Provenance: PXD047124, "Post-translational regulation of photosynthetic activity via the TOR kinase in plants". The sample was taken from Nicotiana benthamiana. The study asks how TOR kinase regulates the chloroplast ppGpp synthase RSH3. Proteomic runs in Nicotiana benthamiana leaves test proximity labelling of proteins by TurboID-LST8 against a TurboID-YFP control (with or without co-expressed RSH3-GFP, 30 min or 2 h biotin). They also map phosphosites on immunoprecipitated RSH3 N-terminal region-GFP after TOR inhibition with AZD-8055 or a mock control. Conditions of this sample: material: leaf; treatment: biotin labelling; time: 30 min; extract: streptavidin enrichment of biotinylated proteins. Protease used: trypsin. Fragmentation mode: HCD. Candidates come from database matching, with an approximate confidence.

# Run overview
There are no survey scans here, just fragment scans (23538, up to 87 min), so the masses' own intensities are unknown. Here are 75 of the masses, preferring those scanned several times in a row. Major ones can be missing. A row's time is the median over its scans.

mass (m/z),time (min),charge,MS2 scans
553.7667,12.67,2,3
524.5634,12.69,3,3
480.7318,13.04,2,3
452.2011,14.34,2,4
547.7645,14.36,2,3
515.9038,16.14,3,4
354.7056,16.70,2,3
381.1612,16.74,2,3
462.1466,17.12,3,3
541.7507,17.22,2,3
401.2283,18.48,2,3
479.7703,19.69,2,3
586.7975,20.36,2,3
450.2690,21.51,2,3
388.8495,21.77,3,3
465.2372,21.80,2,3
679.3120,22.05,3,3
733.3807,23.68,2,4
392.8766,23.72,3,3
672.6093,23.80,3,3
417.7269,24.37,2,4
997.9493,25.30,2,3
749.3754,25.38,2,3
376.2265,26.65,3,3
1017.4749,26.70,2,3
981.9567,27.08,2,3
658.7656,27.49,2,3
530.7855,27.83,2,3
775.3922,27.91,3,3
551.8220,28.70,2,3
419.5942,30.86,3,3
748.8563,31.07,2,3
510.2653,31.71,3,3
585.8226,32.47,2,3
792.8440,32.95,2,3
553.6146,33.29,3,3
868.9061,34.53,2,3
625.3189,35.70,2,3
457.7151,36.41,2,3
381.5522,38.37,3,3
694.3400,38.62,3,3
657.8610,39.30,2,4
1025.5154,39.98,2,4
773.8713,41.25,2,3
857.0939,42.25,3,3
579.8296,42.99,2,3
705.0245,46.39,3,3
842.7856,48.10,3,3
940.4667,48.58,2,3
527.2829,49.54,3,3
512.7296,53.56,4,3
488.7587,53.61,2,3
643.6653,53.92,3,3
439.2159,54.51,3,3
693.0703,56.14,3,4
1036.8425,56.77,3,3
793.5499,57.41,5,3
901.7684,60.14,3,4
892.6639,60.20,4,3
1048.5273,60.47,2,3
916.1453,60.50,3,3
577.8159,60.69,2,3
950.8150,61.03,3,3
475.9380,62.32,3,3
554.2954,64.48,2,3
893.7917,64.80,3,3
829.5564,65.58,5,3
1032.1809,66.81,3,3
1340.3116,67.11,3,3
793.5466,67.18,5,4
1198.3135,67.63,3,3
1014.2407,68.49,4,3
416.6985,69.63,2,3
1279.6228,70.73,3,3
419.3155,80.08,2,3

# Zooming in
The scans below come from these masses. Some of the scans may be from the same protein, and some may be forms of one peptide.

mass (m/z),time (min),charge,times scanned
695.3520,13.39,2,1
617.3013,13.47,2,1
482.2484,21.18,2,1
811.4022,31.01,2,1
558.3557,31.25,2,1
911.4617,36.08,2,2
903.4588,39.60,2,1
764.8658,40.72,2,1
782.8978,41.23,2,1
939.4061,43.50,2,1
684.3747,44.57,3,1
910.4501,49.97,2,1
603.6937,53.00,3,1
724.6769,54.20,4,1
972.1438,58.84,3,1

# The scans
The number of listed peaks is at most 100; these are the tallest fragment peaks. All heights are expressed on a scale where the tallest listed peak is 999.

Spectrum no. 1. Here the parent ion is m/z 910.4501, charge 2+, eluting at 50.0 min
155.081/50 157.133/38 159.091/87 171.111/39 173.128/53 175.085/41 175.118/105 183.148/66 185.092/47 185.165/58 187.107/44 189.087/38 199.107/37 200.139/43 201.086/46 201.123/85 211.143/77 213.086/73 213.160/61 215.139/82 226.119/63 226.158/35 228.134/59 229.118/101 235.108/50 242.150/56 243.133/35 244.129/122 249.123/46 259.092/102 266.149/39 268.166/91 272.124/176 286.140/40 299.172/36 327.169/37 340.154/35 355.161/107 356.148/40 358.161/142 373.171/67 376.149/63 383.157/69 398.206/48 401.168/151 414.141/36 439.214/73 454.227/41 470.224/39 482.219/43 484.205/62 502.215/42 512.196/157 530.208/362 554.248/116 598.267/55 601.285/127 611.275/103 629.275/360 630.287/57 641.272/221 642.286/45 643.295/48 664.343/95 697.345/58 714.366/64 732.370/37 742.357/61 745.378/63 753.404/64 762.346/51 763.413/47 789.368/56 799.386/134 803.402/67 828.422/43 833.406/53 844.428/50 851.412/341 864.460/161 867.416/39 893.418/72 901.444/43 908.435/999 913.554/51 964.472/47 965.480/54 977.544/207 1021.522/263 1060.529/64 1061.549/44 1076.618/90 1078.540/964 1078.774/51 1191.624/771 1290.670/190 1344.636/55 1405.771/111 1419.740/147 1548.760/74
Rank 1: N[+0.9840]GVEEVLGLGPLSDYEK (confidence 99%)
Protein: Malate dehydrogenase (LOC104249082, A0A1U7YI28, Nicotiana sylvestris)
Peak assignments: 439.214 = y3, 554.248 = y4, 641.272 = y5, 851.412 = y7, 908.435 = y8, 1021.522 = y9, 1078.540 = y10, 1191.624 = y11, 1290.670 = y12, 1419.740 = y13, 1548.760 = y14, 272.124 = b3, 401.168 = b4, 530.208 = b5, 629.275 = b6, 742.357 = b7, 799.386 = b8, 833.406 = y7-H2O, 1060.529 = y10-H2O, 844.428 = y16-NH3++, 383.157 = b4-H2O, 512.196 = b5-H2O, 611.275 = b6-H2O, 244.129 = a3, 373.171 = a4, 502.215 = a5, 601.285 = a6, 714.366 = a7, 901.444 = p-H2O++, 155.081 = GP internal, 171.111 = LG internal, 173.128 = LS-CO internal, 183.148 = PL-CO internal, 185.165 = VL-CO internal, 201.123 = LS internal, 211.143 = PL internal, 213.160 = VL internal, 228.134 = GLG internal, 229.118 = VE internal, 259.092 = EE internal, 268.166 = LGP internal, 286.140 = GVE internal, 358.161 = VEE internal

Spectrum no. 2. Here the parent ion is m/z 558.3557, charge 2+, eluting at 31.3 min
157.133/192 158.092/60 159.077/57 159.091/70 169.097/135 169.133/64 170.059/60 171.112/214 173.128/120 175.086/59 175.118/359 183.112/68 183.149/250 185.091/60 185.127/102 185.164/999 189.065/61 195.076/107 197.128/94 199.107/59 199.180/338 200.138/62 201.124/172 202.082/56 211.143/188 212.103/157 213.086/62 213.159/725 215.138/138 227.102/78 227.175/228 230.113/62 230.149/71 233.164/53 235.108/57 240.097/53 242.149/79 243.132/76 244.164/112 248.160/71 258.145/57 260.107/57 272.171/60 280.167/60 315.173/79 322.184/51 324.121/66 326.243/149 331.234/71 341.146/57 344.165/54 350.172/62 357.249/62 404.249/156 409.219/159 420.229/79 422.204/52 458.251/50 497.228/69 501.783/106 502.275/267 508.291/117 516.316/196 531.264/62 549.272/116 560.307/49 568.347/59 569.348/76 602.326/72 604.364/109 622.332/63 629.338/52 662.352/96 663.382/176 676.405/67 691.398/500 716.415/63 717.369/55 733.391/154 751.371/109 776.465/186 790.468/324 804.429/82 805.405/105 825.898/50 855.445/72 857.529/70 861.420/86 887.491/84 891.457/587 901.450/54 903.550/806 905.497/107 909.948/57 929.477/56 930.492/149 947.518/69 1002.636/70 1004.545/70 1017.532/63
Rank 1: IVLVSSIGVTK (confidence 99%)
Protein: Uncharacterized protein At2g37660, chloroplastic (LOC104224343, A0A1U7W6M6, Nicotiana sylvestris)
Peak assignments: 248.160 = y2, 404.249 = y4, 604.364 = y6, 691.398 = y7, 790.468 = y8, 903.550 = y9, 213.159 = b2, 326.243 = b3, 230.149 = y2-H2O, 185.164 = a2, 258.145 = SIG internal
Likely also present: NPELFGQLAK, charge 2, m/z 558.81; its peaks: 212.103 = b2, 331.234 = y3, 341.146 = b3, 516.316 = y5, 663.382 = y6, 776.465 = y7

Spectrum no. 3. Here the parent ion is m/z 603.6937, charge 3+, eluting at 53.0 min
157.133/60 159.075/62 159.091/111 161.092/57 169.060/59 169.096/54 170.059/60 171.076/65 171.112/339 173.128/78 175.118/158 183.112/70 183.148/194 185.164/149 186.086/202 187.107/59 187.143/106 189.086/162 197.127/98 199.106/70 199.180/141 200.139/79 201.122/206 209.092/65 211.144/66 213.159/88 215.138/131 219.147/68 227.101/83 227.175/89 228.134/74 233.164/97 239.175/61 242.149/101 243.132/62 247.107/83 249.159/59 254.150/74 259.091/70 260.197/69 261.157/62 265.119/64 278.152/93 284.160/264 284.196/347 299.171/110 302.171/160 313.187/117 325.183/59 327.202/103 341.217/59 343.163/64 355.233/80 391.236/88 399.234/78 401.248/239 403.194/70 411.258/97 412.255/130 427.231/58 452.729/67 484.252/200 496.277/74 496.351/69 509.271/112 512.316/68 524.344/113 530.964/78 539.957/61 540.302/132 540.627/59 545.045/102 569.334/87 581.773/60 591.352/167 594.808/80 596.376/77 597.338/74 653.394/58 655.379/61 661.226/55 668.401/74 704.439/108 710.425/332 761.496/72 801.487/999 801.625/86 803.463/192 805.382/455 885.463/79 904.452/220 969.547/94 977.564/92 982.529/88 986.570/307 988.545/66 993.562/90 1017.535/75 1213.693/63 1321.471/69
Rank 1: VAILGAAGGIGQPLSLLMK (confidence 99%)
Protein: Malate dehydrogenase (LOC104249082, A0A1U7YI28, Nicotiana sylvestris)
Peak assignments: 278.152 = y2, 391.236 = y3, 591.352 = y5, 704.439 = y6, 801.487 = y7, 401.248 = y7++, 986.570 = y9, 1213.693 = y12, 171.112 = b2, 284.196 = b3, 596.376 = b7, 653.394 = b8, 710.425 = b9, 969.547 = y9-NH3, 186.086 = AGG internal, 228.134 = GGI internal, 242.149 = LGA internal, 299.171 = IGQ internal, 313.187 = LGAA internal, 355.233 = AILG internal, 411.258 = PLSL internal, 524.344 = PLSLL internal, 655.379 = PLSLLM internal

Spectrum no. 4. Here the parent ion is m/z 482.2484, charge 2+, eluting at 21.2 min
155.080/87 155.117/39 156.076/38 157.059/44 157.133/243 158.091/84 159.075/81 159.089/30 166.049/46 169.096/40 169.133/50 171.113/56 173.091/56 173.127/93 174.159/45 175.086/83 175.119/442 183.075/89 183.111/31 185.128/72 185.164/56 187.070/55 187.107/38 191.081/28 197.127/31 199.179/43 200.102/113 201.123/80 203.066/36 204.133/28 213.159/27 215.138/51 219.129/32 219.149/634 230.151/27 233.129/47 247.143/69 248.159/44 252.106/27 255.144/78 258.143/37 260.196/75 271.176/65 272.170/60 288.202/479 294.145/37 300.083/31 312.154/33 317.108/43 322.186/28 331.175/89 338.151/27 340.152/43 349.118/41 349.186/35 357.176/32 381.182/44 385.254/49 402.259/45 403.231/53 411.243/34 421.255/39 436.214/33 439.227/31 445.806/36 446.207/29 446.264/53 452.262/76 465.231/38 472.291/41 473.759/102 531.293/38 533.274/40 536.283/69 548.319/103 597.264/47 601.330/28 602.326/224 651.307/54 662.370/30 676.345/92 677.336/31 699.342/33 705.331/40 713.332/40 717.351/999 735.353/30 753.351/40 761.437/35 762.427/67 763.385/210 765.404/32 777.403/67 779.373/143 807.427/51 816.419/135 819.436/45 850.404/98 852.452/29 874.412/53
Rank 1: FVDAQDIR (confidence 99%)
Protein: phenylalanine--tRNA ligase (LOC104242188, A0A1U7Y8D9, Nicotiana sylvestris)
Peak assignments: 175.119 = y1, 288.202 = y2, 403.231 = y3, 531.293 = y4, 602.326 = y5, 717.351 = y6, 816.419 = y7, 247.143 = b2, 158.091 = y1-NH3, 271.176 = y2-NH3, 699.342 = y6-H2O, 219.149 = a2, 159.075 = DA-CO internal, 187.070 = DA internal, 200.102 = AQ internal, 357.176 = QDI internal

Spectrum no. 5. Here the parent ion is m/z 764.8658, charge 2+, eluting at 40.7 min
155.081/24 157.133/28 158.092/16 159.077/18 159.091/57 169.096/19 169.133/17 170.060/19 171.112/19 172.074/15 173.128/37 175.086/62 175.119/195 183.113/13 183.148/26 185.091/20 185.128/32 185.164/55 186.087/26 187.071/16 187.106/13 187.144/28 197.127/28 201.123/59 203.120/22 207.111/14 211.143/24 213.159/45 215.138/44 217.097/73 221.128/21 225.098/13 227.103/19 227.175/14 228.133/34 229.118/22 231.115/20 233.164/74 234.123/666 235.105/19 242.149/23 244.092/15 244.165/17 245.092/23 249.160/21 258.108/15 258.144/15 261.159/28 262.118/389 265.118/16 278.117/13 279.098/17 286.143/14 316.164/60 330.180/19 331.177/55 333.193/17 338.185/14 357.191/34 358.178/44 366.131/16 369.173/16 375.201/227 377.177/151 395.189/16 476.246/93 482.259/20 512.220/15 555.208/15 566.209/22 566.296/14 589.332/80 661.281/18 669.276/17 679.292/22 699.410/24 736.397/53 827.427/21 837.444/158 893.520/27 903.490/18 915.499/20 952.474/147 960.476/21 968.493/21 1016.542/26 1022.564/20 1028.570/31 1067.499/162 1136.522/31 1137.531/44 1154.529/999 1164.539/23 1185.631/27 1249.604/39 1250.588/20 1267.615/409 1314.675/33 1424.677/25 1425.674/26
Rank 1: NFISDDTFLVSDR (confidence 99%)
Protein: Acetyl-coenzyme A carboxylase carboxyl transferase subunit beta, chloroplastic (accD, Q3C1J3, Nicotiana sylvestris)
Peak assignments: 175.119 = y1, 377.177 = y3, 476.246 = y4, 589.332 = y5, 736.397 = y6, 837.444 = y7, 952.474 = y8, 1067.499 = y9, 1154.529 = y10, 1267.615 = y11, 262.118 = b2, 375.201 = b3, 158.092 = y1-NH3, 1136.522 = y10-H2O, 1249.604 = y11-H2O, 1250.588 = y11-NH3, 245.092 = b2-NH3, 357.191 = b3-H2O, 358.178 = b3-NH3, 234.123 = a2, 169.096 = VS-H2O internal, 173.128 = IS-CO internal, 183.113 = IS-H2O internal, 185.164 = LV-CO internal, 187.106 = VS internal, 201.123 = IS internal, 213.159 = LV internal, 233.164 = FI-CO internal, 261.159 = FI internal

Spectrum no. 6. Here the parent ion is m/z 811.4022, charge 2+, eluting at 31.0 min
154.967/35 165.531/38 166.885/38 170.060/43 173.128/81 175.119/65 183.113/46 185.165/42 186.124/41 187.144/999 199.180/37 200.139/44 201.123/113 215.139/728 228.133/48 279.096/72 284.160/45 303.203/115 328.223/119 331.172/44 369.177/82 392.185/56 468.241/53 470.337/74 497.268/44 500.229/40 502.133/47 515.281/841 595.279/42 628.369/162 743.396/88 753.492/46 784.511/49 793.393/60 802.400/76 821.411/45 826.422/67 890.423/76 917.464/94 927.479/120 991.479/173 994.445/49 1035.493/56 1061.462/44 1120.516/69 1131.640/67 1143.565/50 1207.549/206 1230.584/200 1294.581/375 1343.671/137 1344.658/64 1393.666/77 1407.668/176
Rank 1: TILSSETM[+15.9949]DIPDGVK (confidence 99%)
Protein: a variant or close relative of 60S ribosomal protein L9-1 (LOC104248939, A0A1U7YNN3, Nicotiana sylvestris)
Peak assignments: 303.203 = y3, 515.281 = y5, 628.369 = y6, 743.396 = y7, 890.423 = y8, 991.479 = y9, 1120.516 = y10, 1207.549 = y11, 1294.581 = y12, 1407.668 = y13, 215.139 = b2, 328.223 = b3, 994.445 = b9, 497.268 = y5-H2O, 927.479 = y9-CH4SO, 595.279 = y11-H2O++, 1230.584 = y12-CH4SO, 1343.671 = y13-CH4SO, 187.144 = a2, 802.400 = p-H2O++, 173.128 = LS-CO internal, 183.113 = LS-H2O internal, 201.123 = LS internal, 369.177 = PDGV internal

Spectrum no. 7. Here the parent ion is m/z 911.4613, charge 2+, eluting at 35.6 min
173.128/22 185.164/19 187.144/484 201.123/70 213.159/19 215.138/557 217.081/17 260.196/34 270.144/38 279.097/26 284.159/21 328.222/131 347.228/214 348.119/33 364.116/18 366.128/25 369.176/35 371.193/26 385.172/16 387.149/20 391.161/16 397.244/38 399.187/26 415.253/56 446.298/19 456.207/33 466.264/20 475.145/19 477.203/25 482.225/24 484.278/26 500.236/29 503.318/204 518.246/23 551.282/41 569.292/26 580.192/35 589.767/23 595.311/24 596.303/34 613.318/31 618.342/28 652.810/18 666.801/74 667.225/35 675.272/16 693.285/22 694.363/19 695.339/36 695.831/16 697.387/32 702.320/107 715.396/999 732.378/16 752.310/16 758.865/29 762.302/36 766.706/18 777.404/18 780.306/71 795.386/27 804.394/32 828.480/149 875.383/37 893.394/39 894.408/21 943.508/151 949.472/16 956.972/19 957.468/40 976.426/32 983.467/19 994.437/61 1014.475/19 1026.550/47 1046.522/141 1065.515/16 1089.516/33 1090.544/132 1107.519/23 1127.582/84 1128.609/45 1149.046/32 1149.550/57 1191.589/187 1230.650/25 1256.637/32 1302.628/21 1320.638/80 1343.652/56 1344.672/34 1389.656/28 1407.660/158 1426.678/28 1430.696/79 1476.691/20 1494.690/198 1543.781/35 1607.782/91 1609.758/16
Rank 1: TILSSETM[+15.9949]DIPDGVSIK (confidence 99%)
Protein: 60S ribosomal protein L9-1 (LOC104248939, A0A1U7YNN3, Nicotiana sylvestris)
Peak assignments: 260.196 = y2, 347.228 = y3, 446.298 = y4, 503.318 = y5, 618.342 = y6, 715.396 = y7, 828.480 = y8, 943.508 = y9, 1090.544 = y10, 1191.589 = y11, 596.303 = y11++, 1320.638 = y12, 1407.660 = y13, 1494.690 = y14, 1607.782 = y15, 804.394 = y15++, 215.138 = b2, 328.222 = b3, 415.253 = b4, 732.378 = b7, 994.437 = b9, 1107.519 = b10, 697.387 = y7-H2O, 1026.550 = y10-CH4SO, 1256.637 = y12-CH4SO, 1302.628 = y12-H2O, 1389.656 = y13-H2O, 1430.696 = y14-CH4SO, 1476.691 = y14-H2O, 1543.781 = y15-CH4SO, 795.386 = y15-H2O++, 397.244 = b4-H2O, 484.278 = b5-H2O, 613.318 = b6-H2O, 976.426 = b9-H2O, 1089.516 = b10-H2O, 187.144 = a2, 173.128 = LS-CO internal, 201.123 = LS internal, 217.081 = SE internal, 364.116 = TM[+15.9949]D internal, 369.176 = PDGV internal, 456.207 = PDGVS internal, 477.203 = TM[+15.9949]DI internal, 569.292 = PDGVSI internal

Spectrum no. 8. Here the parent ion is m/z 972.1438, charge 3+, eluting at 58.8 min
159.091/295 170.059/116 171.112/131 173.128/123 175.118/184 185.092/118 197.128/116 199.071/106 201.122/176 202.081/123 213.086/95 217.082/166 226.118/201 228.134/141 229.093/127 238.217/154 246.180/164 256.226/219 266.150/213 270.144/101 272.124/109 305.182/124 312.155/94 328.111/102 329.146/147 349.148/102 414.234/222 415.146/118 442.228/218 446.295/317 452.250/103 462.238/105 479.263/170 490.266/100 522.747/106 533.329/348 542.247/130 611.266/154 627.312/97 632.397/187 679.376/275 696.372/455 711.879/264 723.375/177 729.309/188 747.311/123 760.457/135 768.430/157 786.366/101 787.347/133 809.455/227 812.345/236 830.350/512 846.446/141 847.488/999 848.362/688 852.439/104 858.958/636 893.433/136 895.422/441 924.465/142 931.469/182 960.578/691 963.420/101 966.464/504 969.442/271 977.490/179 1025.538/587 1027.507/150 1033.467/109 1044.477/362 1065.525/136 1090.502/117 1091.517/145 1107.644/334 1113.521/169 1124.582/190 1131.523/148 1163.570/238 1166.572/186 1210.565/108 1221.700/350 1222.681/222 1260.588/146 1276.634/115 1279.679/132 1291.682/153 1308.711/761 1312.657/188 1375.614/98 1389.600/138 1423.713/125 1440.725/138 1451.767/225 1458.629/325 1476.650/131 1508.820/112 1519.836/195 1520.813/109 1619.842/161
Rank 1: GLN[+0.9840]GVPDVVEC[+57.0215]SFVQSTVTDLPFFASK (confidence 95%)
Protein: a variant or close relative of Malate dehydrogenase (LOC104249082, A0A1U7YI28, Nicotiana sylvestris)
Peak assignments: 305.182 = y3, 452.250 = y4, 696.372 = y6, 809.455 = y7, 924.465 = y8, 1025.538 = y9, 1124.582 = y10, 1312.657 = y12, 1440.725 = y13, 171.112 = b2, 442.228 = b5, 852.439 = b9, 1375.614 = b13, 1423.713 = y13-NH3, 711.879 = y13-H2O++, 414.234 = a5, 966.464 = p-NH3+++

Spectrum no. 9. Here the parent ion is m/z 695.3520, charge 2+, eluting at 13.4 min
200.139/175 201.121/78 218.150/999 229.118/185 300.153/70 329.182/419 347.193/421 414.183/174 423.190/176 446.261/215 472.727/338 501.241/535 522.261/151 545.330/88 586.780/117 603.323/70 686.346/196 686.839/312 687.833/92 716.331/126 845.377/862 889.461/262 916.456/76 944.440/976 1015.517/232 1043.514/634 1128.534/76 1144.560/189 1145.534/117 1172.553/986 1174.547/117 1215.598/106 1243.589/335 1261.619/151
Rank 1: RTQDGGTEVVEAK (confidence 99%)
Protein: Malate dehydrogenase (LOC104249082, A0A1U7YI28, Nicotiana sylvestris)
Peak assignments: 218.150 = y2, 347.193 = y3, 446.261 = y4, 545.330 = y5, 889.461 = y9, 501.241 = b4, 716.331 = b7, 845.377 = b8, 423.190 = b8++, 944.440 = b9, 472.727 = b9++, 1043.514 = b10, 522.261 = b10++, 1172.553 = b11, 586.780 = b11++, 1243.589 = b12, 200.139 = y2-H2O, 201.121 = y2-NH3, 329.182 = y3-H2O, 414.183 = b8-H2O++, 1015.517 = a10, 1144.560 = a11, 1215.598 = a12, 686.346 = p-H2O++, 686.839 = p-NH3++, 229.118 = EV internal, 300.153 = VEA internal

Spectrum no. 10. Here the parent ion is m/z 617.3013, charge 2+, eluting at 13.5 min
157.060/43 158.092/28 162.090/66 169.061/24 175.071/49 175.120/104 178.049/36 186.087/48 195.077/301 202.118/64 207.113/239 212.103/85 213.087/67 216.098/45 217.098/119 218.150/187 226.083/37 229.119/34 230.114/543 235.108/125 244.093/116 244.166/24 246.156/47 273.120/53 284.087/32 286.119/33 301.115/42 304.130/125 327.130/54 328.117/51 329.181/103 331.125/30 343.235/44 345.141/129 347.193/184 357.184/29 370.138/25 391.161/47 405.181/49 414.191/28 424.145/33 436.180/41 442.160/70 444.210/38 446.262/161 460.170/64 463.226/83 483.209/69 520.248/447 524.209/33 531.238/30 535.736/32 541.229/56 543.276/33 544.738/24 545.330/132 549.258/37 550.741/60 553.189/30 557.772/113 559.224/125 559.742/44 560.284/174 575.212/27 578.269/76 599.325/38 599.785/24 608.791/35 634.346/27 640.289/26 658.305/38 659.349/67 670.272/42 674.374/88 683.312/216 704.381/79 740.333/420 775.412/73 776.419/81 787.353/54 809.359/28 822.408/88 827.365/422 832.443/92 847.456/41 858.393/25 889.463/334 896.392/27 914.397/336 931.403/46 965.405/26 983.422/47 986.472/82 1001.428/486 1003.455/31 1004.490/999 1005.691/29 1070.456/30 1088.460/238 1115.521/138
Compared with scan 9, this peptide measures about 156.10 Da lighter. Recurring here: that scan's y2, y3, y4, y5 and y9. Shifted by that mass: that scan's b4 to 345.141 (b3 here).
Rank 1: TQDGGTEVVEAK (confidence 99%)
Protein: Malate dehydrogenase (LOC104249082, A0A1U7YI28, Nicotiana sylvestris)
Peak assignments: 218.150 = y2, 347.193 = y3, 446.262 = y4, 545.330 = y5, 674.374 = y6, 832.443 = y8, 889.463 = y9, 1004.490 = y10, 230.114 = b2, 345.141 = b3, 329.181 = y3-H2O, 986.472 = y10-H2O, 1115.521 = y11-NH3, 557.772 = y11-H2O++, 212.103 = b2-H2O, 213.087 = b2-NH3, 327.130 = b3-H2O, 328.117 = b3-NH3, 442.160 = b5-NH3, 1070.456 = b11-NH3, 202.118 = a2, 608.791 = p-NH3++, 216.098 = GGT internal, 301.115 = QDG internal, 331.125 = DGGT internal
Likely also present: FSSSSGYGGGSSR, charge 2, m/z 618.27; its peaks: 175.120 = y1, 235.108 = b2, 463.226 = y5, 520.248 = y6, 683.312 = y7, 740.333 = y8, 827.365 = y9, 914.397 = y10, 1001.428 = y11, 1088.460 = y12

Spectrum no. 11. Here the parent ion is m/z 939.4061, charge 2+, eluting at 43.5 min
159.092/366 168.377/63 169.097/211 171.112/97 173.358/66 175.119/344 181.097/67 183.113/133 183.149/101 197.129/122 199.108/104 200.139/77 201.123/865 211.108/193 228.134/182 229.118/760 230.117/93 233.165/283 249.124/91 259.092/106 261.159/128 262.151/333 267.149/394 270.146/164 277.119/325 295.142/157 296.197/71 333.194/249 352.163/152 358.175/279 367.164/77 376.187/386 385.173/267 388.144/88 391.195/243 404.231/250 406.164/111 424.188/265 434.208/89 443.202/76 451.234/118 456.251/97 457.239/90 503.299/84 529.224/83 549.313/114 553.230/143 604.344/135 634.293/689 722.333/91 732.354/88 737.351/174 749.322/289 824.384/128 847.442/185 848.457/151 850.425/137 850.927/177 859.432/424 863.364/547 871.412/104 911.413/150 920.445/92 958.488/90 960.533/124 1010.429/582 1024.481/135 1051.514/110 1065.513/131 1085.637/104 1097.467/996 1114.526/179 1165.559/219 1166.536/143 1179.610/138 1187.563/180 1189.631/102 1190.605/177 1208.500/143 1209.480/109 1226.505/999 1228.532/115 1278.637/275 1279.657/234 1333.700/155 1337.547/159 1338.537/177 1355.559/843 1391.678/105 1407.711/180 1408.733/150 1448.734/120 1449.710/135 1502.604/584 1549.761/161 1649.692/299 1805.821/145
Rank 1: EVFFEESFNDGWESR (confidence 99%)
Protein: Calreticulin (LOC107814655, A0A1S4C3F4, Nicotiana tabacum)
Peak assignments: 175.119 = y1, 262.151 = y2, 391.195 = y3, 634.293 = y5, 749.322 = y6, 863.364 = y7, 1010.429 = y8, 1097.467 = y9, 1226.505 = y10, 1355.559 = y11, 1502.604 = y12, 1649.692 = y13, 229.118 = b2, 376.187 = b3, 1208.500 = y10-H2O, 1209.480 = y10-NH3, 1337.547 = y11-H2O, 1338.537 = y11-NH3, 211.108 = b2-H2O, 358.175 = b3-H2O, 201.123 = a2, 249.124 = FE-CO internal, 259.092 = EE internal, 267.149 = FF-CO internal, 277.119 = FE internal, 295.142 = FF internal, 406.164 = FEE internal, 424.188 = FFE internal, 553.230 = FFEE internal, 159.092 = imm W

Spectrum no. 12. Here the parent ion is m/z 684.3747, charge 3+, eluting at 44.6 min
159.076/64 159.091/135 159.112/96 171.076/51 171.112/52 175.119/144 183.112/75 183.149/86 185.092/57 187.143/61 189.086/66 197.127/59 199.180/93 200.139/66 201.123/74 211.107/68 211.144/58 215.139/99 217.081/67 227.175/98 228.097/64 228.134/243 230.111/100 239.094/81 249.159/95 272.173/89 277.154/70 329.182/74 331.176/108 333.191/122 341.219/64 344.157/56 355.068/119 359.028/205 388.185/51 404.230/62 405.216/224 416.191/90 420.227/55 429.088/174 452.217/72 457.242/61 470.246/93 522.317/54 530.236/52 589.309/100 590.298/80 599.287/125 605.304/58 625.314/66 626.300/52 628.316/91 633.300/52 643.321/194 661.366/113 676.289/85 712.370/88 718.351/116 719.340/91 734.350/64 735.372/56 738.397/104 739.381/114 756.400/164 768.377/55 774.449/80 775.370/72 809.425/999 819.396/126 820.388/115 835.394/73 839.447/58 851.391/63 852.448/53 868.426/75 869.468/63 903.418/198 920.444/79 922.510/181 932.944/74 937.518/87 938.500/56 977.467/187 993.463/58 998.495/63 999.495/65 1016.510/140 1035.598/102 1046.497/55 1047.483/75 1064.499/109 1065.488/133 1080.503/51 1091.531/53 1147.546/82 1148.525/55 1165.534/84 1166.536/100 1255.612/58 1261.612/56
Rank 1: SEAM[+15.9949]QLVQIIIPIESAHR (confidence 90%)
Protein: V-type proton ATPase subunit a (LOC107799704, A0A1S4AP74, Nicotiana tabacum)
Peak assignments: 175.119 = y1, 470.246 = y4, 599.287 = y5, 712.370 = y6, 809.425 = y7, 405.216 = y7++, 922.510 = y8, 1035.598 = y9, 217.081 = b2, 676.289 = b6, 775.370 = b7, 903.418 = b8, 1016.510 = b9, 998.495 = b9-H2O, 189.086 = a2, 341.219 = QLV internal, 999.495 = b9-H2O isotope

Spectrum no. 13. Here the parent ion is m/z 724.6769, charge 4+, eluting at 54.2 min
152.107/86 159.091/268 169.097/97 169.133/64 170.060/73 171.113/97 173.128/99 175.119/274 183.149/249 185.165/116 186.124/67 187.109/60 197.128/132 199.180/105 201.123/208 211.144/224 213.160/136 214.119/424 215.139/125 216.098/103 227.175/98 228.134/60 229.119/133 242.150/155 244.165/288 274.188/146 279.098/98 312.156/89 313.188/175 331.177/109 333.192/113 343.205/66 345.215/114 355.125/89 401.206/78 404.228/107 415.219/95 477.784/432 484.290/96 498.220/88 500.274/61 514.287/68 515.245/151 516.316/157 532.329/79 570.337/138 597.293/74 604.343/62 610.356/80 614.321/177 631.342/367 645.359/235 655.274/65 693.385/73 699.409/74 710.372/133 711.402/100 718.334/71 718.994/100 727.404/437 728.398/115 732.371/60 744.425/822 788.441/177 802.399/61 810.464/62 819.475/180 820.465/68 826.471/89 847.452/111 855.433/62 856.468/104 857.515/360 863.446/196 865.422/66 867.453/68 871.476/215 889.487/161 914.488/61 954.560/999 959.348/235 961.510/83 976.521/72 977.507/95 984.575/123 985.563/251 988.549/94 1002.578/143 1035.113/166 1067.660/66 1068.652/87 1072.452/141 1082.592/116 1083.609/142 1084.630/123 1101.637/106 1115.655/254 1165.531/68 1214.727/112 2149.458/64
Rank 1: VNVSDVIVPVVGGHAGITILPLLSQATPK at M+1 (confidence 90%)
Protein: Malate dehydrogenase (LOC104249082, A0A1U7YI28, Nicotiana sylvestris)
Peak assignments: 244.165 = y2, 345.215 = y3, 631.342 = y6, 744.425 = y7, 857.515 = y8, 954.560 = y9, 477.784 = y9++, 1067.660 = y10, 1035.113 = y21++, 1084.630 = y22++, 214.119 = b2, 313.188 = b3, 515.245 = b5, 614.321 = b6, 727.404 = b7, 826.471 = b8, 498.220 = b5-NH3, 597.293 = b6-NH3, 710.372 = b7-NH3, 186.124 = a2, 699.409 = a7, 242.150 = AGI internal, 401.206 = VSDV internal, 415.219 = SDVI internal, 610.356 = PLLSQA internal

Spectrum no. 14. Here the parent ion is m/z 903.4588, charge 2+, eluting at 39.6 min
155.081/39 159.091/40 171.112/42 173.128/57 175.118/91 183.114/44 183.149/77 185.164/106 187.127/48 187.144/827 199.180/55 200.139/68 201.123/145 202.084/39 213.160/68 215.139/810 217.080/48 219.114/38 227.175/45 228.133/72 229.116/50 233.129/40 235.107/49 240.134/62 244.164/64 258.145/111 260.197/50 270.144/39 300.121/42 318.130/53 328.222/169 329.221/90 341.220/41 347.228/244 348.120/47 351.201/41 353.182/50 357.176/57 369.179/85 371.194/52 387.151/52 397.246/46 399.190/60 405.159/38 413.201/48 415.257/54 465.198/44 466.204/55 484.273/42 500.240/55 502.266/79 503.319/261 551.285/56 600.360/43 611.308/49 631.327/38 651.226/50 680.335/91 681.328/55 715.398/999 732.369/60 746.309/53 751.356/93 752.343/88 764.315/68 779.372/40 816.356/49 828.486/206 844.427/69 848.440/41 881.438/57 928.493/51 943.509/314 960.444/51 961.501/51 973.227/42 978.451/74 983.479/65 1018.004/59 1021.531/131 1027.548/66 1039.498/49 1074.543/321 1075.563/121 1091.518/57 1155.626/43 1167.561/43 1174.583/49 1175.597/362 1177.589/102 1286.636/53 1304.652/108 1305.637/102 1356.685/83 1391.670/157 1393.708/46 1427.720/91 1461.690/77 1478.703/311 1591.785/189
Relative to scan 7, this peptide measures about 16.01 Da lighter. Shared peaks include that scan's b3, b4, y2, y3, y5, y7, y8 and y9. Shifted by that mass: scan 7's b9 to 978.451, b10 to 1091.518, y10 to 1074.543, y11 to 1175.597, y12 to 1304.652.
Rank 1: TILSSETMDIPDGVSIK (confidence 90%)
Protein: 60S ribosomal protein L9-1 (LOC104248939, A0A1U7YNN3, Nicotiana sylvestris)
Peak assignments: 260.197 = y2, 347.228 = y3, 503.319 = y5, 715.398 = y7, 828.486 = y8, 943.509 = y9, 1074.543 = y10, 1175.597 = y11, 1304.652 = y12, 1391.670 = y13, 1478.703 = y14, 1591.785 = y15, 215.139 = b2, 328.222 = b3, 415.257 = b4, 631.327 = b6, 978.451 = b9, 1091.518 = b10, 329.221 = y3-H2O, 1286.636 = y12-H2O, 1461.690 = y14-NH3, 844.427 = y16-NH3++, 397.246 = b4-H2O, 484.273 = b5-H2O, 187.144 = a2, 173.128 = LS-CO internal, 183.114 = LS-H2O internal, 199.180 = IL-CO internal, 201.123 = LS internal, 217.080 = SE internal, 227.175 = IL internal, 229.116 = DI internal, 300.121 = SET-H2O internal, 318.130 = SET internal, 348.120 = TMD internal, 369.179 = PDGV internal, 405.159 = SSET internal

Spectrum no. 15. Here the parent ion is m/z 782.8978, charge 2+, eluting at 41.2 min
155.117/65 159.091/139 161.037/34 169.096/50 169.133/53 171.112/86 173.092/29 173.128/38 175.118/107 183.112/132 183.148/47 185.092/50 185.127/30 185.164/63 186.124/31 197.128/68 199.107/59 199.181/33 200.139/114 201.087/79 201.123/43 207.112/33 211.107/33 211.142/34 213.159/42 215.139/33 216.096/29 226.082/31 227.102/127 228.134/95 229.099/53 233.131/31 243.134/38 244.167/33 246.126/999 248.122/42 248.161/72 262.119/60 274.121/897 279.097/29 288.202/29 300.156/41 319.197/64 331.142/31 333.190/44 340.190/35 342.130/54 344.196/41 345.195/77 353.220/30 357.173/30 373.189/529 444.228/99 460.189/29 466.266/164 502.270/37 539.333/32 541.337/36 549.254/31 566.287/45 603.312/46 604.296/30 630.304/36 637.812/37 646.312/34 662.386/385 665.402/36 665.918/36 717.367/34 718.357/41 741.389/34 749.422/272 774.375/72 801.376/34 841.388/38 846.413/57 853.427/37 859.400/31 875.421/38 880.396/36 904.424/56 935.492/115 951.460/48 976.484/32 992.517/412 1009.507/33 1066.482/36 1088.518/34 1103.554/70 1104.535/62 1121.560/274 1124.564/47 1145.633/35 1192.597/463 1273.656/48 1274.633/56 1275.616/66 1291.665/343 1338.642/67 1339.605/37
Rank 1: C[+57.0215]LVAEGWSPVFATK (confidence 99%)
Protein: V-type proton ATPase subunit a (LOC107799704, A0A1S4AP74, Nicotiana tabacum)
Peak assignments: 248.161 = y2, 319.197 = y3, 466.266 = y4, 662.386 = y6, 749.422 = y7, 935.492 = y8, 992.517 = y9, 1121.560 = y10, 1192.597 = y11, 1291.665 = y12, 274.121 = b2, 373.189 = b3, 444.228 = b4, 1103.554 = y10-H2O, 1104.535 = y10-NH3, 1273.656 = y12-H2O, 1274.633 = y12-NH3, 246.126 = a2, 345.195 = a3, 774.375 = p-NH3++, 169.133 = PV-CO internal, 171.112 = VA internal, 173.092 = AT internal, 185.092 = SP internal, 185.164 = LV-CO internal, 197.128 = PV internal, 201.087 = AE internal, 213.159 = LV internal, 300.156 = VAE internal, 331.142 = GWS internal, 344.196 = PVF internal, 159.091 = imm W

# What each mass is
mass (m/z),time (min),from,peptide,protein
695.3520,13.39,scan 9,RTQDGGTEVVEAK,Malate dehydrogenase (A0A1U7YI28)
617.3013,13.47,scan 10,TQDGGTEVVEAK,Malate dehydrogenase (A0A1U7YI28)
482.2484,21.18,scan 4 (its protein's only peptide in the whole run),FVDAQDIR,phenylalanine--tRNA ligase (A0A1U7Y8D9) (rests on one peptide)
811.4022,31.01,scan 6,TILSSETM[+15.9949]DIPDGVK,a variant or close relative of 60S ribosomal protein L9-1 (A0A1U7YNN3)
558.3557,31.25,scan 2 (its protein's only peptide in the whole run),IVLVSSIGVTK,"Uncharacterized protein At2g37660, chloroplastic (A0A1U7W6M6) (rests on one peptide)"
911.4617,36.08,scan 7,TILSSETM[+15.9949]DIPDGVSIK,60S ribosomal protein L9-1 (A0A1U7YNN3)
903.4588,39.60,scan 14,TILSSETMDIPDGVSIK,60S ribosomal protein L9-1 (A0A1U7YNN3)
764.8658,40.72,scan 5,NFISDDTFLVSDR,accD
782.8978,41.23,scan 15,C[+57.0215]LVAEGWSPVFATK,V-type proton ATPase subunit a (A0A1S4AP74)
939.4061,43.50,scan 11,EVFFEESFNDGWESR,Calreticulin (A0A1S4C3F4)
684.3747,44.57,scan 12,SEAM[+15.9949]QLVQIIIPIESAHR,V-type proton ATPase subunit a (A0A1S4AP74)
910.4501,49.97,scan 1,N[+0.9840]GVEEVLGLGPLSDYEK,Malate dehydrogenase (A0A1U7YI28)
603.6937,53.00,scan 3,VAILGAAGGIGQPLSLLMK,Malate dehydrogenase (A0A1U7YI28)
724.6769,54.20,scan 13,VNVSDVIVPVVGGHAGITILPLLSQATPK at M+1,Malate dehydrogenase (A0A1U7YI28)
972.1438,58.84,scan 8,GLN[+0.9840]GVPDVVEC[+57.0215]SFVQSTVTDLPFFASK,a variant or close relative of Malate dehydrogenase (A0A1U7YI28)

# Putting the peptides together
- Scans 1, 3, 8, 9, 10 and 13: 6 peptides of Malate dehydrogenase (LOC104249082, A0A1U7YI28, Nicotiana sylvestris) or of its close relatives.
- Scans 6, 7 and 14: 2 peptides of 60S ribosomal protein L9-1 (LOC104248939, A0A1U7YNN3, Nicotiana sylvestris) or of its close relatives.
- Scans 12 and 15: 2 peptides of V-type proton ATPase subunit a (LOC107799704, A0A1S4AP74, Nicotiana tabacum). These scans cover residues 18-35 and 341-354 of its 819 residues.